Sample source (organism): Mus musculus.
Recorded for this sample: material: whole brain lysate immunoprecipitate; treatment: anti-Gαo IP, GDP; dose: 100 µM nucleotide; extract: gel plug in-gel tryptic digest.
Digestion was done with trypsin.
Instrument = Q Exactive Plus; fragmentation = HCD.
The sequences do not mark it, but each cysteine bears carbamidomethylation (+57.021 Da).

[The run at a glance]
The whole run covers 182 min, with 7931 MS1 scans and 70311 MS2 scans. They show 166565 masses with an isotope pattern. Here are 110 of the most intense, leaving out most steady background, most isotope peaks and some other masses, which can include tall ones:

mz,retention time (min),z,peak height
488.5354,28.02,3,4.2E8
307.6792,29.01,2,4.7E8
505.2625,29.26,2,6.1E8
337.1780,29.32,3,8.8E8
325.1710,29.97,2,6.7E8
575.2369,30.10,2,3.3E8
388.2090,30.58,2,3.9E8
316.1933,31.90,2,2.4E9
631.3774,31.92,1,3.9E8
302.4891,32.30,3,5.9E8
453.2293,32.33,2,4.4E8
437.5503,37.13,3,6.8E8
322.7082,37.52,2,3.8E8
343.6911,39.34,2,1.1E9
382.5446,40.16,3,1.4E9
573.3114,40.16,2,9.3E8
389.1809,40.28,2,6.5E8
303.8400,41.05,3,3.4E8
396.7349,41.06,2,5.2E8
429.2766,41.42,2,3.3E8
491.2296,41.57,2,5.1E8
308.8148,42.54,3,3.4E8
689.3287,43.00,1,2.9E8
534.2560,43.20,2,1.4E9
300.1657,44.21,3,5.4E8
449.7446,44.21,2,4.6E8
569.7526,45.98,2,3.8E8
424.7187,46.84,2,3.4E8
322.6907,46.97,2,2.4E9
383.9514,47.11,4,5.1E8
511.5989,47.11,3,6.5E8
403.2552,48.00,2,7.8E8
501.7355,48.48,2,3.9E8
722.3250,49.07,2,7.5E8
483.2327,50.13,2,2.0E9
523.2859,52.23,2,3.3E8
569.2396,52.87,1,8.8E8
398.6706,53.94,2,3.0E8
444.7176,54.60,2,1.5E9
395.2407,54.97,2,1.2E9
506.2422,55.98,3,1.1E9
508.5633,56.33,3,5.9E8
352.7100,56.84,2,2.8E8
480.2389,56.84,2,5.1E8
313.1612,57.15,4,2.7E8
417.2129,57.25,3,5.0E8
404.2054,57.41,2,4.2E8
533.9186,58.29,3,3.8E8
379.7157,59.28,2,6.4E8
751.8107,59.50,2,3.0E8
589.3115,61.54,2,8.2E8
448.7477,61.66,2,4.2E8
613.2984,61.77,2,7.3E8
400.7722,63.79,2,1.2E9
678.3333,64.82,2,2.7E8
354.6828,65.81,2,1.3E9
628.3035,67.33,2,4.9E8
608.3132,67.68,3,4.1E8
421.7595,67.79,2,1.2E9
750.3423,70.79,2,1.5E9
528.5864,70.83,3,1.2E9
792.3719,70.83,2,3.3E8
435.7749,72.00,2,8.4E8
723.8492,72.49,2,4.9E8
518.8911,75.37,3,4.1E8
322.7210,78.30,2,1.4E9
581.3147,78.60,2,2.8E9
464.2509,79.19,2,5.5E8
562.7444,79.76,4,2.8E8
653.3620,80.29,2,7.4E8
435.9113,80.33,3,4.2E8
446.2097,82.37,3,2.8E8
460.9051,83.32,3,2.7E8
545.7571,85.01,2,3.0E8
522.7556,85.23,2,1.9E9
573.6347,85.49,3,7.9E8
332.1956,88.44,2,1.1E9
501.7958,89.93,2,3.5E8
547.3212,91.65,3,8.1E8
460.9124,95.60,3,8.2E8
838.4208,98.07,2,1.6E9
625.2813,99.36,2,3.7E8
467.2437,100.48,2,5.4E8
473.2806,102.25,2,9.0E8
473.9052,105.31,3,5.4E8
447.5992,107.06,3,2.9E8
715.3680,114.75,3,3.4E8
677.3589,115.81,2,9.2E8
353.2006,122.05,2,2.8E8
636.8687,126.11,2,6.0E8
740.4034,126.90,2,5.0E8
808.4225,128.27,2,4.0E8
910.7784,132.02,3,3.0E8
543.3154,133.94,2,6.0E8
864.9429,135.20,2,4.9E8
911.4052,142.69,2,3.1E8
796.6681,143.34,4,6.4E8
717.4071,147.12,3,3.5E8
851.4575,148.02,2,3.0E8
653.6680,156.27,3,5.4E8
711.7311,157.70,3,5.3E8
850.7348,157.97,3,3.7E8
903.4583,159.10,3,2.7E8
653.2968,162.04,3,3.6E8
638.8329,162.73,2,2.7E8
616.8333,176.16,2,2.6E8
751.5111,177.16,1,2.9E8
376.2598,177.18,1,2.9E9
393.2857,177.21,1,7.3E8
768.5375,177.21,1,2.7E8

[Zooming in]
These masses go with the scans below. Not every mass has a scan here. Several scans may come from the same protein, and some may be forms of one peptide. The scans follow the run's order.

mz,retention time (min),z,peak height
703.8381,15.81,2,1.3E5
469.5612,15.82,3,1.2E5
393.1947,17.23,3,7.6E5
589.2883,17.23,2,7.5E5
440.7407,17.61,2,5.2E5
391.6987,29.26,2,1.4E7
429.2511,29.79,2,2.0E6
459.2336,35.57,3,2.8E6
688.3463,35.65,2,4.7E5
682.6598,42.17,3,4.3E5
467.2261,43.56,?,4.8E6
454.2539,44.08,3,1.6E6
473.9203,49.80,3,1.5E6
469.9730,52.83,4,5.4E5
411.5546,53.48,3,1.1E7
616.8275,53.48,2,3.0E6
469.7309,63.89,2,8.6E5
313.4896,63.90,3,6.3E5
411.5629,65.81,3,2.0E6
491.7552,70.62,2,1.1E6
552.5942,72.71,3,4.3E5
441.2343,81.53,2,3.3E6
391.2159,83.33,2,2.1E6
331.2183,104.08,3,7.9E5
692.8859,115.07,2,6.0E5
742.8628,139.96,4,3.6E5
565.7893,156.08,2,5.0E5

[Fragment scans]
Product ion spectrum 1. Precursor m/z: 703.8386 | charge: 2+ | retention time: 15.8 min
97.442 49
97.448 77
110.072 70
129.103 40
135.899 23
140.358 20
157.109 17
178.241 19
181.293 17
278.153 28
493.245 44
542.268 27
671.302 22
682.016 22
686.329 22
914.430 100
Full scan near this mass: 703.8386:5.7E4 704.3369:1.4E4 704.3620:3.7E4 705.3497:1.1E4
Sequence: RQQEEKDSQMK
Match confidence: good, 90%
Other contenders: none in contention
From: RAS protein activator like 2 (Rasal2, E9PW37)
Matched peaks:
y1-H2O: 129.10
y2: 278.15
y4: 493.25
b4: 542.27
b5: 671.30
b7: 914.43

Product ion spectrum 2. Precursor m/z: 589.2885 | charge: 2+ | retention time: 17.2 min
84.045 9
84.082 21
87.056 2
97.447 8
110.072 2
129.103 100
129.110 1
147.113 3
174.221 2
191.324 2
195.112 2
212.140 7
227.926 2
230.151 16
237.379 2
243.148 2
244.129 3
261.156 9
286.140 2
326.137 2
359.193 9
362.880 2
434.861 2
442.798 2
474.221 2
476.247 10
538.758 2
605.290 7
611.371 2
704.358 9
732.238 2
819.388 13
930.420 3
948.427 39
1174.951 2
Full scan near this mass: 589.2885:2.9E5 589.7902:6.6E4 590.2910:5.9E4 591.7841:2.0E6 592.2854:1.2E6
Sequence: TKEDVESQNK
Match confidence: firm, 99%
Other contenders: none in contention
From: E3 ubiquitin-protein ligase HERC2 (Herc2, Q4U2R1)
Matched peaks:
Imm-E-H2O: 84.05
Imm-K-NH3: 84.08
Imm-N: 87.06
y1-H2O: 129.10
y1: 147.11
b2-H2O: 212.14
b2: 230.15
y2-H2O: 243.15
y2-NH3: 244.13
y2: 261.16
b3: 359.19
b4: 474.22
y4: 476.25
y5: 605.29
y6: 704.36
y7: 819.39
y8-H2O: 930.42
y8: 948.43

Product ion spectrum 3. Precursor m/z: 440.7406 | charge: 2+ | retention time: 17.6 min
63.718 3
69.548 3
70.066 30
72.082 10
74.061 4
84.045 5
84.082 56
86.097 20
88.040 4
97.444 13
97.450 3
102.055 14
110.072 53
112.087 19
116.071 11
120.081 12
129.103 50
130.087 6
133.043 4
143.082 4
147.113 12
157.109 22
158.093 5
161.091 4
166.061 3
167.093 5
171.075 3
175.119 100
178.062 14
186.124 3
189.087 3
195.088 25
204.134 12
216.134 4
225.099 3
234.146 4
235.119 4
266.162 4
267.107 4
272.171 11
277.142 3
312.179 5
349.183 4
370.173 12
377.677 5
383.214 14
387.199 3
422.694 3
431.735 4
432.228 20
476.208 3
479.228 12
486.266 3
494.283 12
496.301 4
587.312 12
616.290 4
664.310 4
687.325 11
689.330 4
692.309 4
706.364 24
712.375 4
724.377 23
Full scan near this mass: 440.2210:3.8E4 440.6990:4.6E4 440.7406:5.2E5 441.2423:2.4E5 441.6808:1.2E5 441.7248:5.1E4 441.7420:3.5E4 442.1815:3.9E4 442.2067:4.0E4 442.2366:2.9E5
Sequence: RHTVPDR
Match confidence: firm, 99%
Other contenders: none in contention
From: RAS protein activator like 2 (Rasal2, E9PW37)
Matched peaks:
Imm-P: 70.07
Imm-V: 72.08
Imm-T: 74.06
Imm-D: 88.04
Imm-H: 110.07
Imm-R-NH3: 112.09
y1-H2O: 157.11
y1-NH3: 158.09
y1: 175.12
b2-NH3: 277.14
y3-NH3: 370.17
y3: 387.20
precursor-H2O^2+: 431.74
precursor-NH3^2+: 432.23
y4: 486.27
b4: 494.28
y5: 587.31
b6-NH3: 689.33
b6: 706.36
y6: 724.38

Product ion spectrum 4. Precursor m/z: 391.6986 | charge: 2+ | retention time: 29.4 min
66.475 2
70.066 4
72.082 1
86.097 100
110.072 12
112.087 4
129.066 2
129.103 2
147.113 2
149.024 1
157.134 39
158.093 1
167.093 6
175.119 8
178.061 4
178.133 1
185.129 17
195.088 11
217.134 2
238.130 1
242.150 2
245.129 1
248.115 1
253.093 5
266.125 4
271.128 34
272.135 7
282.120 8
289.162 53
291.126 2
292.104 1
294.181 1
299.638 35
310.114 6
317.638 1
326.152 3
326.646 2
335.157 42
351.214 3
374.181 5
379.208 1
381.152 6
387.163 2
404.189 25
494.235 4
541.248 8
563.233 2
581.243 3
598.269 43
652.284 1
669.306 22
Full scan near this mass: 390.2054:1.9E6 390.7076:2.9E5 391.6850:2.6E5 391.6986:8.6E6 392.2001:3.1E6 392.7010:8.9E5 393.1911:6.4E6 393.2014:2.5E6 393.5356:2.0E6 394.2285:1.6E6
Sequence: HGADINR
Match confidence: firm, 98%
Other contenders: none in contention
From: Ankyrin repeat and SOCS box protein 6 (Asb6, Q91ZU1)
Matched peaks:
Imm-L/I: 86.10
Imm-H: 110.07
Imm-R-NH3: 112.09
y1-NH3: 158.09
a2: 167.09
y1: 175.12
b2: 195.09
a3: 238.13
b3-H2O: 248.12
b3: 266.13
y2-NH3: 272.14
y2: 289.16
b4: 381.15
b5: 494.24

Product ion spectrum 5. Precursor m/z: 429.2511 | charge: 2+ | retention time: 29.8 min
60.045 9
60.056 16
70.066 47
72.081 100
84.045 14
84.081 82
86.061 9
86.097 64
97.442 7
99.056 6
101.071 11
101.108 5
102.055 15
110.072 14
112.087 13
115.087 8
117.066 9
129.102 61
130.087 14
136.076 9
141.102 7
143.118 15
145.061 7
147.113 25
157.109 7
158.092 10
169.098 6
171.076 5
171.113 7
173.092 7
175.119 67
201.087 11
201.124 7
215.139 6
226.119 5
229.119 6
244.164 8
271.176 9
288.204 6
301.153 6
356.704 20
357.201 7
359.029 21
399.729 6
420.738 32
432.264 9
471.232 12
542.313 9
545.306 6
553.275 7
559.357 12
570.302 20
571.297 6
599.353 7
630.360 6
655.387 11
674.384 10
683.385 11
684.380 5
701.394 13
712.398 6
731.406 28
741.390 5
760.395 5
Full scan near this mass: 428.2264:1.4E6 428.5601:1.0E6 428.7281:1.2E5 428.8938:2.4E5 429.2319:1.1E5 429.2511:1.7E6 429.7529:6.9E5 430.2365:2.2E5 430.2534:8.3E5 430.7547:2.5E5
Sequence: RAENVLR
Match confidence: firm, 99%
Other contenders: none in contention
From: RAS protein activator like 2 (Rasal2, E9PW37)
Matched peaks:
Imm-V: 72.08
Imm-E-H2O: 84.05
Imm-L/I: 86.10
Imm-E: 102.06
Imm-R-NH3: 112.09
y1-H2O: 157.11
y1-NH3: 158.09
y1: 175.12
y2-NH3: 271.18
y2: 288.20
precursor-NH3^2+: 420.74
b4: 471.23
b5-NH3: 553.28
b5: 570.30
y5: 630.36
a6: 655.39
b6: 683.39
y6: 701.39

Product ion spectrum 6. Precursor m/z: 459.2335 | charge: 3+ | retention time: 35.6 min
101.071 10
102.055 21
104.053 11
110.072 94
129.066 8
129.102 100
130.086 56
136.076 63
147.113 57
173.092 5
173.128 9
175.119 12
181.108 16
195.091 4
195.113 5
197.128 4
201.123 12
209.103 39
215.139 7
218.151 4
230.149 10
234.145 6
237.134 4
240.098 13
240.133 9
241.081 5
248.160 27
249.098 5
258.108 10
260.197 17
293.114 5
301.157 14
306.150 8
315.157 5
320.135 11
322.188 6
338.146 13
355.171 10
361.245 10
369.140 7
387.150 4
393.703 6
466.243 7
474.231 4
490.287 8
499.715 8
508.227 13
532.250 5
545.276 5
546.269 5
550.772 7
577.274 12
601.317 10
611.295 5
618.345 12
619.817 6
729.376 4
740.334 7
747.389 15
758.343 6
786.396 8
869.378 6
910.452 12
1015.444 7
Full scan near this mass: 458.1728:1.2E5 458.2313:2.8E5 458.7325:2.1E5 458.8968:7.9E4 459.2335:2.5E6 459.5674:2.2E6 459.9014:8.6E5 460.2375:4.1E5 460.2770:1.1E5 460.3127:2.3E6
Sequence: HAEKYEQEITK
Match confidence: firm, 99%
Other contenders: none in contention
From: RAS protein activator like 2 (Rasal2, E9PW37)
Matched peaks:
Imm-Q: 101.07
Imm-E: 102.06
Imm-H: 110.07
y1-H2O: 129.10
y1-NH3: 130.09
Imm-Y: 136.08
y1: 147.11
a2: 181.11
IT-H2O internal: 197.13
b2: 209.10
IT internal: 215.14
y2-H2O: 230.15
y4-NH3^2+: 237.13
EQ-H2O internal: 240.10
y2: 248.16
EQ internal: 258.11
YE internal: 293.11
b5-H2O^2+: 306.15
b5^2+: 315.16
b3-H2O: 320.14
b3: 338.15
y3: 361.25
EQE-H2O internal: 369.14
EQE internal: 387.15
b4: 466.24
y4: 490.29
b8-NH3^2+: 499.72
b8^2+: 508.23
y5-NH3: 601.32
b5-H2O: 611.30
y5: 618.35
y10^2+: 619.82
y6-H2O: 729.38
b6-H2O: 740.33
y6: 747.39
b6: 758.34
b7-NH3: 869.38
y7: 910.45
b8: 1015.44

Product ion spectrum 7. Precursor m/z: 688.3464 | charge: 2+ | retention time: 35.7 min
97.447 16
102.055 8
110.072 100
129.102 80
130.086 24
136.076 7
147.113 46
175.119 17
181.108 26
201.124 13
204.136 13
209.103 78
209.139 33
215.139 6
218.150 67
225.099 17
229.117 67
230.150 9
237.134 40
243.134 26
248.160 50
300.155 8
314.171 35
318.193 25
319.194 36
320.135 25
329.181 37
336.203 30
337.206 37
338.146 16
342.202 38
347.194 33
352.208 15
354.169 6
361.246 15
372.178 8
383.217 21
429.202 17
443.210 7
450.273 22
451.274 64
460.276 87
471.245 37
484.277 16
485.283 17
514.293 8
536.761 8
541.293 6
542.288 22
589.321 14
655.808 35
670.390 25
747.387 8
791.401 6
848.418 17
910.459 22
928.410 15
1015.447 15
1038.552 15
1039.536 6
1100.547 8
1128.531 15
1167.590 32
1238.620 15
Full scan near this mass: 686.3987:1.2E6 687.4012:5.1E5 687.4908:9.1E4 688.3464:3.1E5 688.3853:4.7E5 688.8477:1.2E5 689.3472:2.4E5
Same neutral mass as scan 6, in a different charge state and at about the same time. Shared peaks include scan 6's b2, b3, b8, y1, y2, y3, y6 and y7.
Sequence: HAEKYEQEITK
Match confidence: firm, 99%
Other contenders: none in contention
From: RAS protein activator like 2 (Rasal2, E9PW37)
Matched peaks:
Imm-E: 102.06
Imm-H: 110.07
y1-H2O: 129.10
y1-NH3: 130.09
Imm-Y: 136.08
y1: 147.11
a2: 181.11
b2: 209.10
y2-H2O: 230.15
y2: 248.16
b3-H2O: 320.14
AEK internal: 329.18
b3: 338.15
y3: 361.25
y6: 747.39
y7: 910.46
b8: 1015.45
y8: 1038.55
b9: 1128.53
y9: 1167.59
y10: 1238.62

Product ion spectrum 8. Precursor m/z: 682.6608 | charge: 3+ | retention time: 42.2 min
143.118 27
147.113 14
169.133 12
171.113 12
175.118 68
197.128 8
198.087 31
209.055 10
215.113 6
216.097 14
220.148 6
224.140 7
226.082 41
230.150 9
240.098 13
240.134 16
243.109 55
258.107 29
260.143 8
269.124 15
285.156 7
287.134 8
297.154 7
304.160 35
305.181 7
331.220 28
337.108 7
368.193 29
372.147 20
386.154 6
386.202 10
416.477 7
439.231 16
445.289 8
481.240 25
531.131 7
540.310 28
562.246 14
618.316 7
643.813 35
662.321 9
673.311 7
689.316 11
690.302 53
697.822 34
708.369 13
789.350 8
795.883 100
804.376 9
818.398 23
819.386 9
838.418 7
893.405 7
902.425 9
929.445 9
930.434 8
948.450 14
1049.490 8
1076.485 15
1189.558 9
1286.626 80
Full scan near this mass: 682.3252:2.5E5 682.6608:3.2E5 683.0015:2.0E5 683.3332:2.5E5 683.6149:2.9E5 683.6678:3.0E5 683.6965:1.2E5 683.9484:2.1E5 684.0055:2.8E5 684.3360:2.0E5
Sequence: unassigned

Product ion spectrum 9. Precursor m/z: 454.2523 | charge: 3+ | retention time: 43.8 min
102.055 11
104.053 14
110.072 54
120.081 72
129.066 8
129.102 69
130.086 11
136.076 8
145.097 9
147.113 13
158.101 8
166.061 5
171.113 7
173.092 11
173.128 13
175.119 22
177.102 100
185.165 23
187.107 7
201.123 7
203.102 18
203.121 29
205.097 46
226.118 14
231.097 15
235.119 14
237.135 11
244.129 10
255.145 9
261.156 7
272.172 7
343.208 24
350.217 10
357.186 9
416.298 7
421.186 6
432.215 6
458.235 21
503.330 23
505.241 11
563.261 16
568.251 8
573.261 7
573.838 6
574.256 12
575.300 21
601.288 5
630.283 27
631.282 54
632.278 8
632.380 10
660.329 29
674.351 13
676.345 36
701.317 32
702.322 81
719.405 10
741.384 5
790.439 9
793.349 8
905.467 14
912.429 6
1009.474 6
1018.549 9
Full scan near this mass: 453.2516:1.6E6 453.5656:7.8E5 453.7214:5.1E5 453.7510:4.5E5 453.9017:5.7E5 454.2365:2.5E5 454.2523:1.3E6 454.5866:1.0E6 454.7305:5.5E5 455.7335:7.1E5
Sequence: VDKLDASESLRK
Match confidence: good, 90%
Other contenders: none in contention
From: Clathrin heavy chain 1 (Cltc, Q68FD5)
Matched peaks:
Imm-E: 102.06
y1-H2O: 129.10
y1-NH3: 130.09
y1: 147.11
a2: 187.11
y3: 416.30
y4: 503.33
y6: 719.41
y7: 790.44
y8: 905.47
y9: 1018.55

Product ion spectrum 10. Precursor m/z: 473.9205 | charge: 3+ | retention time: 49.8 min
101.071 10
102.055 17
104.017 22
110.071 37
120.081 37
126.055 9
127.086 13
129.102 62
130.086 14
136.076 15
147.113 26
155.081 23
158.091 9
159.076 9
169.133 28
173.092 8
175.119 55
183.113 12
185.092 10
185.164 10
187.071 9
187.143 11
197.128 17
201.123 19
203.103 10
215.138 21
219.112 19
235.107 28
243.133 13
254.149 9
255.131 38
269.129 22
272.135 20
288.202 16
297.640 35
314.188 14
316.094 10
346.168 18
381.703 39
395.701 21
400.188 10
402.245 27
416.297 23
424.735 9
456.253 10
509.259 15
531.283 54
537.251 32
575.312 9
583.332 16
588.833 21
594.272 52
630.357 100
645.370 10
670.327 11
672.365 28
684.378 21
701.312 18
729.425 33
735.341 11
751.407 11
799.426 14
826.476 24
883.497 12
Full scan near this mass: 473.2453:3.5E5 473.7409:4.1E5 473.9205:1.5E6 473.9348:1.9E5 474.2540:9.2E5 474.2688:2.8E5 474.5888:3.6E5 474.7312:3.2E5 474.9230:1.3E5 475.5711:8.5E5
Sequence: DRQHGPVVELNR
Match confidence: firm, 99%
Other contenders: none in contention
From: E3 ubiquitin-protein ligase HERC2 (Herc2, Q4U2R1)
Matched peaks:
Imm-Q: 101.07
Imm-E: 102.06
Imm-H: 110.07
GP-CO internal: 127.09
GP internal: 155.08
y1-NH3: 158.09
PV-CO internal: 169.13
y1: 175.12
PV internal: 197.13
EL-CO internal: 215.14
EL internal: 243.13
GPV internal: 254.15
b4^2+: 269.13
b2: 272.14
b5^2+: 297.64
b6^2+: 346.17
b7^2+: 395.70
y3: 402.25
a4: 509.26
y4: 531.28
b4: 537.25
b5: 594.27
y5: 630.36
y6: 729.43
y7: 826.48
y8: 883.50

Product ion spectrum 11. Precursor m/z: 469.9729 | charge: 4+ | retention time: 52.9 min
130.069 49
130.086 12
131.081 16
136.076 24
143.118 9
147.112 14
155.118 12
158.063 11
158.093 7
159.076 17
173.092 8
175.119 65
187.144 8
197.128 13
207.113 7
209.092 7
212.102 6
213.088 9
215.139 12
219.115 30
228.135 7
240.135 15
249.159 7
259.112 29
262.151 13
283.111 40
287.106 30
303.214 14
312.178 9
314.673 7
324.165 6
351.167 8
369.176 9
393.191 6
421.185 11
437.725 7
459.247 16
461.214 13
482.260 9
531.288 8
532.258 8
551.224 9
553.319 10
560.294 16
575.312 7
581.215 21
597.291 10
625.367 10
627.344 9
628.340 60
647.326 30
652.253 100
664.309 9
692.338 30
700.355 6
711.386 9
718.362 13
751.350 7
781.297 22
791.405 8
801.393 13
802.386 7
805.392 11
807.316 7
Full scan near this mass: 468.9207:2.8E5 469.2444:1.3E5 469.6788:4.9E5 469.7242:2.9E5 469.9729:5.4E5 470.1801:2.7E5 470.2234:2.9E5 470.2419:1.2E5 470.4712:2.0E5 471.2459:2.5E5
Sequence: EKEIDEQEASASTFHR
Match confidence: good, 90%
Other contenders: none in contention
From: E3 ubiquitin-protein ligase HERC2 (Herc2, Q4U2R1)
Matched peaks:
y1-NH3: 158.09
y1: 175.12
b2-H2O: 240.14
y2: 312.18
y5^2+: 324.17
b3-H2O: 369.18
y3: 459.25
b4-H2O: 482.26
y4: 560.29
b5-H2O: 597.29
y5: 647.33
y6-H2O: 700.36
y6: 718.36
y7: 805.39

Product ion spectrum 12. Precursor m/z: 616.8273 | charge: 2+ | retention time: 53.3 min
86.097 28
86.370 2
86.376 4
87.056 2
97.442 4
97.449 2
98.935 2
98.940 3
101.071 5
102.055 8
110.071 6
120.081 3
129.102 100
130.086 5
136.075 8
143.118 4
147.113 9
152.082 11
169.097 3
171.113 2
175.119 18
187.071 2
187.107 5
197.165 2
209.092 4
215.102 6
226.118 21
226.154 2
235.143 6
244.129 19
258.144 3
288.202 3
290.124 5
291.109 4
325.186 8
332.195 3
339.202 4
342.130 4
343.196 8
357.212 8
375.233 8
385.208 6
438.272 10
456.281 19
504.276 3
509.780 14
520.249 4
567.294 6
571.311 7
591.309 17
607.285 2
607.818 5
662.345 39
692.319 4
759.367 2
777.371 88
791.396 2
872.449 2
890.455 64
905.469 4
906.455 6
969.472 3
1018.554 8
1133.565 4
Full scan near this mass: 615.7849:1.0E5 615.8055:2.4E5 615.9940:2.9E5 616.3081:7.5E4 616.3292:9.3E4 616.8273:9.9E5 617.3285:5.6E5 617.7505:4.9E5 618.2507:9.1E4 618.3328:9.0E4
Relative to scan 9, the neutral mass is about 128.10 Da lighter. Moved by the same mass: that scan's y3 to 288.20 (y2 here), y4 to 375.23 (y3 here), y6 to 591.31 (y5 here), y7 to 662.35 (y6 here), y8 to 777.37 (y7 here).
Sequence: VDKLDASESLR
Match confidence: firm, 99%
Other contenders: none in contention
From: Clathrin heavy chain 1 (Cltc, Q68FD5)
Matched peaks:
Imm-L/I: 86.10
Imm-E: 102.06
y1: 175.12
DA internal: 187.07
a2: 187.11
b2: 215.10
DK internal: 244.13
y2: 288.20
b3-H2O: 325.19
b3: 343.20
DKL internal: 357.21
y3: 375.23
b4-H2O: 438.27
b4: 456.28
y4: 504.28
y9^2+: 509.78
y10^2+: 567.29
b5: 571.31
y5: 591.31
precursor-H2O^2+: 607.82
y6: 662.35
y7-H2O: 759.37
y7: 777.37
y8-H2O: 872.45
y8: 890.46
y9: 1018.55
y10: 1133.57

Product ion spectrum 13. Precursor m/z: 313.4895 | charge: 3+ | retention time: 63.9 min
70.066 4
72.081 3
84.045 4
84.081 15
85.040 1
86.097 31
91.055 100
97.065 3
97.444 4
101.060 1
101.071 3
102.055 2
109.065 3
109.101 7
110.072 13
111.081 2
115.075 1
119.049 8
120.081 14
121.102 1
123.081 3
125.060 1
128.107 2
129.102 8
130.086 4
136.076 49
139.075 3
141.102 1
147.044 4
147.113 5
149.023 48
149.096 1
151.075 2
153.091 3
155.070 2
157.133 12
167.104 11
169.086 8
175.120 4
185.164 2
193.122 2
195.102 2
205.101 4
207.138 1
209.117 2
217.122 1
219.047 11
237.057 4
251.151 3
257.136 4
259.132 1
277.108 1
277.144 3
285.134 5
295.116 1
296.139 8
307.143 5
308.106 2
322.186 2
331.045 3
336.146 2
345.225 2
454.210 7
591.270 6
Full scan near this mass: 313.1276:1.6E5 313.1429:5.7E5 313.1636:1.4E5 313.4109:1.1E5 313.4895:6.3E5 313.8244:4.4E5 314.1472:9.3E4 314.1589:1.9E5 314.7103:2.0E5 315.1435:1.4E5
Sequence: YAIHFCK
Match confidence: firm, 98%
Other contenders: none in contention
From: E3 ubiquitin-protein ligase HERC2 (Herc2, Q4U2R1)
Matched peaks:
Imm-K-NH3: 84.08
Imm-L/I: 86.10
Imm-H: 110.07
Imm-F: 120.08
y1-H2O: 129.10
y1-NH3: 130.09
Imm-Y: 136.08
y1: 147.11
y4^2+: 296.14
y2: 307.14
AIH internal: 322.19
y3: 454.21
y4: 591.27

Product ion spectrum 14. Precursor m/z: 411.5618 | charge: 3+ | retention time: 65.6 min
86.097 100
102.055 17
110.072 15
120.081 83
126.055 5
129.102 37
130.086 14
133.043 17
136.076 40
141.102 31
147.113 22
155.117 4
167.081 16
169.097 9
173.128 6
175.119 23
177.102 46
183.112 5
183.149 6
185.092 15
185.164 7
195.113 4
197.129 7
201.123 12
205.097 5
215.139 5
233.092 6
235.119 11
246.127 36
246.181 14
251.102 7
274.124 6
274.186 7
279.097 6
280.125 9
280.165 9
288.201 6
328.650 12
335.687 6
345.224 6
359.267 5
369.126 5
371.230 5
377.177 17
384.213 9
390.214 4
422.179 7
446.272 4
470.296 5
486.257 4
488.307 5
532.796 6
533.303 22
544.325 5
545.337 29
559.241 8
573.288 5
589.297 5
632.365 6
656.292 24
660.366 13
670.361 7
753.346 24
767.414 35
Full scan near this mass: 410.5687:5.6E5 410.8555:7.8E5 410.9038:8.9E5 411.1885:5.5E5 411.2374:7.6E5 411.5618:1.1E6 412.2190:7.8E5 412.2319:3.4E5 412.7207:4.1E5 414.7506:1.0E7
Sequence: APPSLPHSASLR
Match confidence: firm, 99%
Other contenders: none in contention
From: RAS protein activator like 2 (Rasal2, E9PW37)
Matched peaks:
Imm-L/I: 86.10
Imm-H: 110.07
a2: 141.10
b2: 169.10
y1: 175.12
y2: 288.20
y6^2+: 335.69
y7^2+: 384.21
y4: 446.27
y10^2+: 532.80
y5: 533.30
y6: 670.36
y7: 767.41

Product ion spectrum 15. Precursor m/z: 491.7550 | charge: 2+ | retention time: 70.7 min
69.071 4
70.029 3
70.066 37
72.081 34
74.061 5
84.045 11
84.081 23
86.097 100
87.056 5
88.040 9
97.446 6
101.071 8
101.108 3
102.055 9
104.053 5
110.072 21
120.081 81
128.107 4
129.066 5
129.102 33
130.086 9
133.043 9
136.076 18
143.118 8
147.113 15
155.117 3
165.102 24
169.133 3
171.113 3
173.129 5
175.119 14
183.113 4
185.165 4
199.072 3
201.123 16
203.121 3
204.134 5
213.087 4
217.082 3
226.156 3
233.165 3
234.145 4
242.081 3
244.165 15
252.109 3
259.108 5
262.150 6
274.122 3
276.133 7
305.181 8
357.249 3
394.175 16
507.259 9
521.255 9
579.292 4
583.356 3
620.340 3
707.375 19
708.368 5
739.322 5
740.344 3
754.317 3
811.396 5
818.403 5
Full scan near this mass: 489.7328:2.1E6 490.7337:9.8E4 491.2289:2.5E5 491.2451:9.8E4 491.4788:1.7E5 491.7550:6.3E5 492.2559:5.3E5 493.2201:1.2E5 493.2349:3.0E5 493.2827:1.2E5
Sequence: FQSIICSK
Match confidence: firm, 99%
Other contenders: none in contention
From: E3 ubiquitin-protein ligase HERC2 (Herc2, Q4U2R1)
Matched peaks:
Imm-Q-NH3: 84.05
Imm-K-NH3: 84.08
Imm-L/I: 86.10
Imm-Q: 101.07
Imm-K: 101.11
Imm-F: 120.08
y1-H2O: 129.10
y1-NH3: 130.09
Imm-C(cam): 133.04
y1: 147.11
y2: 234.15
b2-NH3: 259.11
b2: 276.13
y3: 394.18
y4: 507.26
y5: 620.34
y6: 707.38

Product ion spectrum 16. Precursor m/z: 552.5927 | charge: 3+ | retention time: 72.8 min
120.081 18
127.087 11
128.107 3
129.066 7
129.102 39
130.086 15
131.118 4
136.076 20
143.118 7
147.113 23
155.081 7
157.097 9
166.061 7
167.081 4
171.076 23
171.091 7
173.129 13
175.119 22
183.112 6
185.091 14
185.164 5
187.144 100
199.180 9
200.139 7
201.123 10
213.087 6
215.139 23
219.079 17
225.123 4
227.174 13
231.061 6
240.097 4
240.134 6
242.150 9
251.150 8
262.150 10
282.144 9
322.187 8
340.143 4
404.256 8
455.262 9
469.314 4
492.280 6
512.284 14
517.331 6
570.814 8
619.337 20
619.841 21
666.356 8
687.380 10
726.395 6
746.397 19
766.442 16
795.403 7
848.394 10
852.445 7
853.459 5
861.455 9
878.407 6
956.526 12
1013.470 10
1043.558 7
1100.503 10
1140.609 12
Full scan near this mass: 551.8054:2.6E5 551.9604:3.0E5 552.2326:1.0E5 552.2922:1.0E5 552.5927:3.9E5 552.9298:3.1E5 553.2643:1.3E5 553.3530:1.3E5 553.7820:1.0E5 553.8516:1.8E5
Sequence: LSGPSNSSMEDFTKR
Match confidence: firm, 99%
Other contenders: none in contention
From: RAS protein activator like 2 (Rasal2, E9PW37)
Matched peaks:
Imm-F: 120.08
a2: 173.13
y1: 175.12
b2-H2O: 183.11
b2: 201.12
b3-H2O: 240.13
y5: 666.36
y6: 795.40
y8: 1013.47
y9: 1100.50

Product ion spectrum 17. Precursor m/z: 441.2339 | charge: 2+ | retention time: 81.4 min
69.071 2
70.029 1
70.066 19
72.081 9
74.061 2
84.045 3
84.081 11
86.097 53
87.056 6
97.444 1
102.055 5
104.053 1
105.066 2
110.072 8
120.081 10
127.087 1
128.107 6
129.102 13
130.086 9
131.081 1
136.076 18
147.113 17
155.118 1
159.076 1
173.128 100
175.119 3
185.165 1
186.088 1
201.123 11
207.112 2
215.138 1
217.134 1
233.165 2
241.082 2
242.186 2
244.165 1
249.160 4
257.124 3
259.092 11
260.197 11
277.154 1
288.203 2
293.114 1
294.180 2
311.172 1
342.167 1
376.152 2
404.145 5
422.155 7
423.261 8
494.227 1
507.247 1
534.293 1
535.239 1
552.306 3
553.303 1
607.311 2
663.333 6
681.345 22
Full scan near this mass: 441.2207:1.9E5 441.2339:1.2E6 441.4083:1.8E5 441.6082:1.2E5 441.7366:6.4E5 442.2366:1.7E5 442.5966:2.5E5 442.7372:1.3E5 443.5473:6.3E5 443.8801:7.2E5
Sequence: SIEEYLK
Match confidence: firm, 99%
Other contenders: none in contention
From: RAS protein activator like 2 (Rasal2, E9PW37)
Matched peaks:
Imm-E-H2O: 84.05
Imm-K-NH3: 84.08
Imm-L/I: 86.10
Imm-E: 102.06
y1-H2O: 129.10
y1-NH3: 130.09
Imm-Y: 136.08
y1: 147.11
a2: 173.13
b2: 201.12
EE-H2O internal: 241.08
y2-H2O: 242.19
YL-CO internal: 249.16
EE internal: 259.09
y2: 260.20
YL internal: 277.15
EY internal: 293.11
EEY-H2O internal: 404.15
EEY internal: 422.16
y3: 423.26
y4-H2O: 534.29
IEEY internal: 535.24
y4: 552.31
y5-H2O: 663.33
y5: 681.35

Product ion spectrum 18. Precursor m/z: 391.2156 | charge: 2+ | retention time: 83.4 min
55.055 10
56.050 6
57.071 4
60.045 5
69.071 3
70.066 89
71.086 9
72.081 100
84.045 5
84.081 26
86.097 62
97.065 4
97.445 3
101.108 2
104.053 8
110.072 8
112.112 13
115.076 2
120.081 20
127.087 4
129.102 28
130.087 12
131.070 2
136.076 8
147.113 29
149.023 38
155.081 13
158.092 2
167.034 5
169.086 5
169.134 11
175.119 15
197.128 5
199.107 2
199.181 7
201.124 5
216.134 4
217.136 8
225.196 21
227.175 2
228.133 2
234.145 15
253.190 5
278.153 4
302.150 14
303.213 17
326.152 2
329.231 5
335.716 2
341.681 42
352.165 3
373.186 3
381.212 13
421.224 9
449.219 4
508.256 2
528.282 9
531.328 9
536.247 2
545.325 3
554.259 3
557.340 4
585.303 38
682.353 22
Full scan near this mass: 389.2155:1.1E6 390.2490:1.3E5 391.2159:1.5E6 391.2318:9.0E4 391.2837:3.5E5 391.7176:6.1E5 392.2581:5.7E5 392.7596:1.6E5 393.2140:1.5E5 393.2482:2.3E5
Sequence: VPGFFSK
Match confidence: firm, 99%
Other contenders: none in contention
From: RAS protein activator like 2 (Rasal2, E9PW37)
Matched peaks:
Imm-S: 60.05
Imm-P: 70.07
Imm-V: 72.08
Imm-K-NH3: 84.08
Imm-K: 101.11
Imm-F: 120.08
PG-CO internal: 127.09
y1-H2O: 129.10
y1-NH3: 130.09
y1: 147.11
PG internal: 155.08
a2: 169.13
b2: 197.13
y2-H2O: 216.13
y2: 234.15
PGF internal: 302.15
y6^2+: 341.68
GFF internal: 352.17
y3: 381.21
PGFF internal: 449.22
y4: 528.28
PGFFS internal: 536.25
y5: 585.30
y6: 682.35

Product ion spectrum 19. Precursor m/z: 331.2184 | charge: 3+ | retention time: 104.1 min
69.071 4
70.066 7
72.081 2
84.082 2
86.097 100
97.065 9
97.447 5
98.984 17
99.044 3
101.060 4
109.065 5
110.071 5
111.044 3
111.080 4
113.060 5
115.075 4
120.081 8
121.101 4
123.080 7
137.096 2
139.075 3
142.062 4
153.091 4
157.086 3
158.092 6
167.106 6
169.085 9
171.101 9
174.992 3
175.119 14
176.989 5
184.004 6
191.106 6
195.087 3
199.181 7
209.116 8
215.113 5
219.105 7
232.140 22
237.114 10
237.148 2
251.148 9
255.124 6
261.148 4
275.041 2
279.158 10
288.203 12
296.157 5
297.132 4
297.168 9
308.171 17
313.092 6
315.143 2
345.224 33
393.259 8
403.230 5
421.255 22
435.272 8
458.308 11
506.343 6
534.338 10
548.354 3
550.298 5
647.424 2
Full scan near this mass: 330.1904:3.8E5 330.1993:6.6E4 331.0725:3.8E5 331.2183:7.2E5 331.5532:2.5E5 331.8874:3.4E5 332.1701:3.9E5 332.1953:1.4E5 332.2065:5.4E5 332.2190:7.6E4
Sequence: IHGLILLGR
Match confidence: firm, 99%
Other contenders: none in contention
From: E3 ubiquitin-protein ligase HERC2 (Herc2, Q4U2R1)
Matched peaks:
Imm-L/I: 86.10
Imm-H: 110.07
y1-NH3: 158.09
y1: 175.12
HG internal: 195.09
y2-NH3: 215.11
y2: 232.14
b2: 251.15
b3: 308.17
y3: 345.22
a4: 393.26
b4: 421.26
y4: 458.31
a5: 506.34
b5: 534.34
b6: 647.42

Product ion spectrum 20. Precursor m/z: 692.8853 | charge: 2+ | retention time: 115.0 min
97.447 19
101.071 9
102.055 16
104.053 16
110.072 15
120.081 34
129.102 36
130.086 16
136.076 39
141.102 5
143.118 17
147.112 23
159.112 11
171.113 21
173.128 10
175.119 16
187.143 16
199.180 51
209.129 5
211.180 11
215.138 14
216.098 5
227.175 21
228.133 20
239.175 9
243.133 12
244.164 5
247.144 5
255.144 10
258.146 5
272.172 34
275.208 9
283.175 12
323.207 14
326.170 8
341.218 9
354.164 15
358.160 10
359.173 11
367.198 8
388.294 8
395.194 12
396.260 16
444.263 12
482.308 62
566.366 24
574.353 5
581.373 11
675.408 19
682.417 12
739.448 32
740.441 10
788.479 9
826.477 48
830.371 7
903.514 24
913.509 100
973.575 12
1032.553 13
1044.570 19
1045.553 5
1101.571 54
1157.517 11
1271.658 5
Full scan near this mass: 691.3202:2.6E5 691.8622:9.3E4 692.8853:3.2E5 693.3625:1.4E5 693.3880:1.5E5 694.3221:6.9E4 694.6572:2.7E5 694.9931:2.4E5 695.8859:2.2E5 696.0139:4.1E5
Sequence: LGLGMSSGTVPIPR
Match confidence: firm, 99%
Other contenders: none in contention
From: E3 ubiquitin-protein ligase HERC2 (Herc2, Q4U2R1)
Matched peaks:
Imm-M: 104.05
a2: 143.12
b2: 171.11
y1: 175.12
GLG internal: 228.13
y2-NH3: 255.14
GTV internal: 258.15
y2: 272.17
b4-H2O: 323.21
b4: 341.22
GLGM internal: 359.17
y4: 482.31
y5: 581.37
y7: 739.45
y8: 826.48
y9: 913.51
y11: 1101.57

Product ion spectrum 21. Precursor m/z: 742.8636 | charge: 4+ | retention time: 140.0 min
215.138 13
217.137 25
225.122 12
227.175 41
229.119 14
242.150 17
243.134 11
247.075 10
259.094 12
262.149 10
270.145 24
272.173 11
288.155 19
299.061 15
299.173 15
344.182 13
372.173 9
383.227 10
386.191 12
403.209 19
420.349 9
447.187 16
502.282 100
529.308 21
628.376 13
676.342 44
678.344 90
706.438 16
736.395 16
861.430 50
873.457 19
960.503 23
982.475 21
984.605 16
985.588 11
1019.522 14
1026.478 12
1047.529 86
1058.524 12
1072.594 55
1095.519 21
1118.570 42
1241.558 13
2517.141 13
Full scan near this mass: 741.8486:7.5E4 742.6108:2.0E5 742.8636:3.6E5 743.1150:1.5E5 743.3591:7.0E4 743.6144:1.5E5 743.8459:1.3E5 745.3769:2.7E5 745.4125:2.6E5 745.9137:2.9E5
Sequence: SISLMDLQDTHAAQAEHASVMLDVPMR via the M+2 peak
Match confidence: good, 90%
Other contenders: none in contention
From: RAS protein activator like 2 (Rasal2, E9PW37)
Matched peaks:
DL internal: 229.12
LQ internal: 242.15
y4-NH3^2+: 243.13
MD internal: 247.08
b3-H2O: 270.15
b3: 288.16
b4-H2O: 383.23
y3-NH3: 386.19
y3: 403.21
SLMD internal: 447.19
y4: 502.28
y7: 861.43
y8: 960.50
y18^2+: 982.48
y9: 1047.53
y20-NH3^2+: 1095.52
y10: 1118.57

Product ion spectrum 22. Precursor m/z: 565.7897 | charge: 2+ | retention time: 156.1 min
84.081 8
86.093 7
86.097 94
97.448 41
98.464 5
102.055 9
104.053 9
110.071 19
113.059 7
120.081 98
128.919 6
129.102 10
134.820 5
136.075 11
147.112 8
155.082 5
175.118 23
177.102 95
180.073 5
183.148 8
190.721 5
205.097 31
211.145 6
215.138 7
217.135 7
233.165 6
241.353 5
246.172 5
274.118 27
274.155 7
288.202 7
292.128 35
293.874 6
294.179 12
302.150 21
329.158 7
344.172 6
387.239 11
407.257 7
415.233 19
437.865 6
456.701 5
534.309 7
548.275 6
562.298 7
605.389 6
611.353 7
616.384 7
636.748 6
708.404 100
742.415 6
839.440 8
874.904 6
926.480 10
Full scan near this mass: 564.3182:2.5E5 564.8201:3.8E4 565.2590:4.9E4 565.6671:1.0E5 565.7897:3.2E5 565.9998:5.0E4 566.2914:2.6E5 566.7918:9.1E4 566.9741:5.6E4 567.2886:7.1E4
Sequence: GFSMPGFLFK
Match confidence: firm, 99%
Other contenders: none in contention
From: Triple functional domain protein (Trio, Q0KL02)
Matched peaks:
Imm-K-NH3: 84.08
Imm-L/I: 86.10
Imm-M: 104.05
Imm-F: 120.08
y1-H2O: 129.10
y1: 147.11
PG internal: 155.08
a2: 177.10
b2: 205.10
b3-H2O: 274.12
b3: 292.13
y2: 294.18
PGF internal: 302.15
PGFL internal: 415.23
PGFLF internal: 562.30
y5: 611.35
y6: 708.40
y7: 839.44
y8: 926.48

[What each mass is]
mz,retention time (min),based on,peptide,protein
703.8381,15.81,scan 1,RQQEEKDSQMK,Rasal2
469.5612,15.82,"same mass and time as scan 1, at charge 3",RQQEEKDSQMK,Rasal2
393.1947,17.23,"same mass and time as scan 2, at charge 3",TKEDVESQNK,Herc2
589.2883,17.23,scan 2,TKEDVESQNK,Herc2
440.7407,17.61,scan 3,RHTVPDR,Rasal2
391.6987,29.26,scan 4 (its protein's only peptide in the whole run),HGADINR,Asb6 (rests on one peptide)
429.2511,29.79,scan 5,RAENVLR,Rasal2
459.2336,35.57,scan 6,HAEKYEQEITK,Rasal2
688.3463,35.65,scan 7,HAEKYEQEITK,Rasal2
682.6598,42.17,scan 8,unknown,-
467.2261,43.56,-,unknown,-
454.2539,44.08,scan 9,VDKLDASESLRK,Cltc
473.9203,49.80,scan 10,DRQHGPVVELNR,Herc2
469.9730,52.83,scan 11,EKEIDEQEASASTFHR,Herc2
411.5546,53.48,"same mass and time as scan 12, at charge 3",VDKLDASESLR,Cltc
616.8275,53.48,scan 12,VDKLDASESLR,Cltc
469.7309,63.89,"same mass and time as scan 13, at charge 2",YAIHFCK,Herc2
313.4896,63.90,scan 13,YAIHFCK,Herc2
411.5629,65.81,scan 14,APPSLPHSASLR,Rasal2
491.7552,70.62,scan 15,FQSIICSK,Herc2
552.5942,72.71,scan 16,LSGPSNSSMEDFTKR,Rasal2
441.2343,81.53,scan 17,SIEEYLK,Rasal2
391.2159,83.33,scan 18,VPGFFSK,Rasal2
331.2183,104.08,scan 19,IHGLILLGR,Herc2
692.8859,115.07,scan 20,LGLGMSSGTVPIPR,Herc2
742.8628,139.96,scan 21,SISLMDLQDTHAAQAEHASVMLDVPMR via the M+2 peak,Rasal2
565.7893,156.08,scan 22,GFSMPGFLFK,Trio

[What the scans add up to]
- Scans 1, 3, 5, 6, 7, 14, 16, 17, 18 and 21: 9 peptides of RAS protein activator like 2 (Rasal2, E9PW37). These scans cover residues 186-192, 313-319, 524-530, 853-879, 970-984, 994-1000, 1031-1042, 1132-1142 and 1188-1198 of its 1286 residues.
- Scans 2, 10, 11, 13, 15, 19 and 20: 7 peptides of E3 ubiquitin-protein ligase HERC2 (Herc2, Q4U2R1). These scans cover residues 345-352, 969-984, 2905-2913, 3025-3038, 3518-3527, 4413-4424 and 4785-4791 of its 4836 residues.
- Scans 9 and 12: 2 peptides of Clathrin heavy chain 1 (Cltc, Q68FD5). These scans cover residues 1610-1621 of its 1675 residues.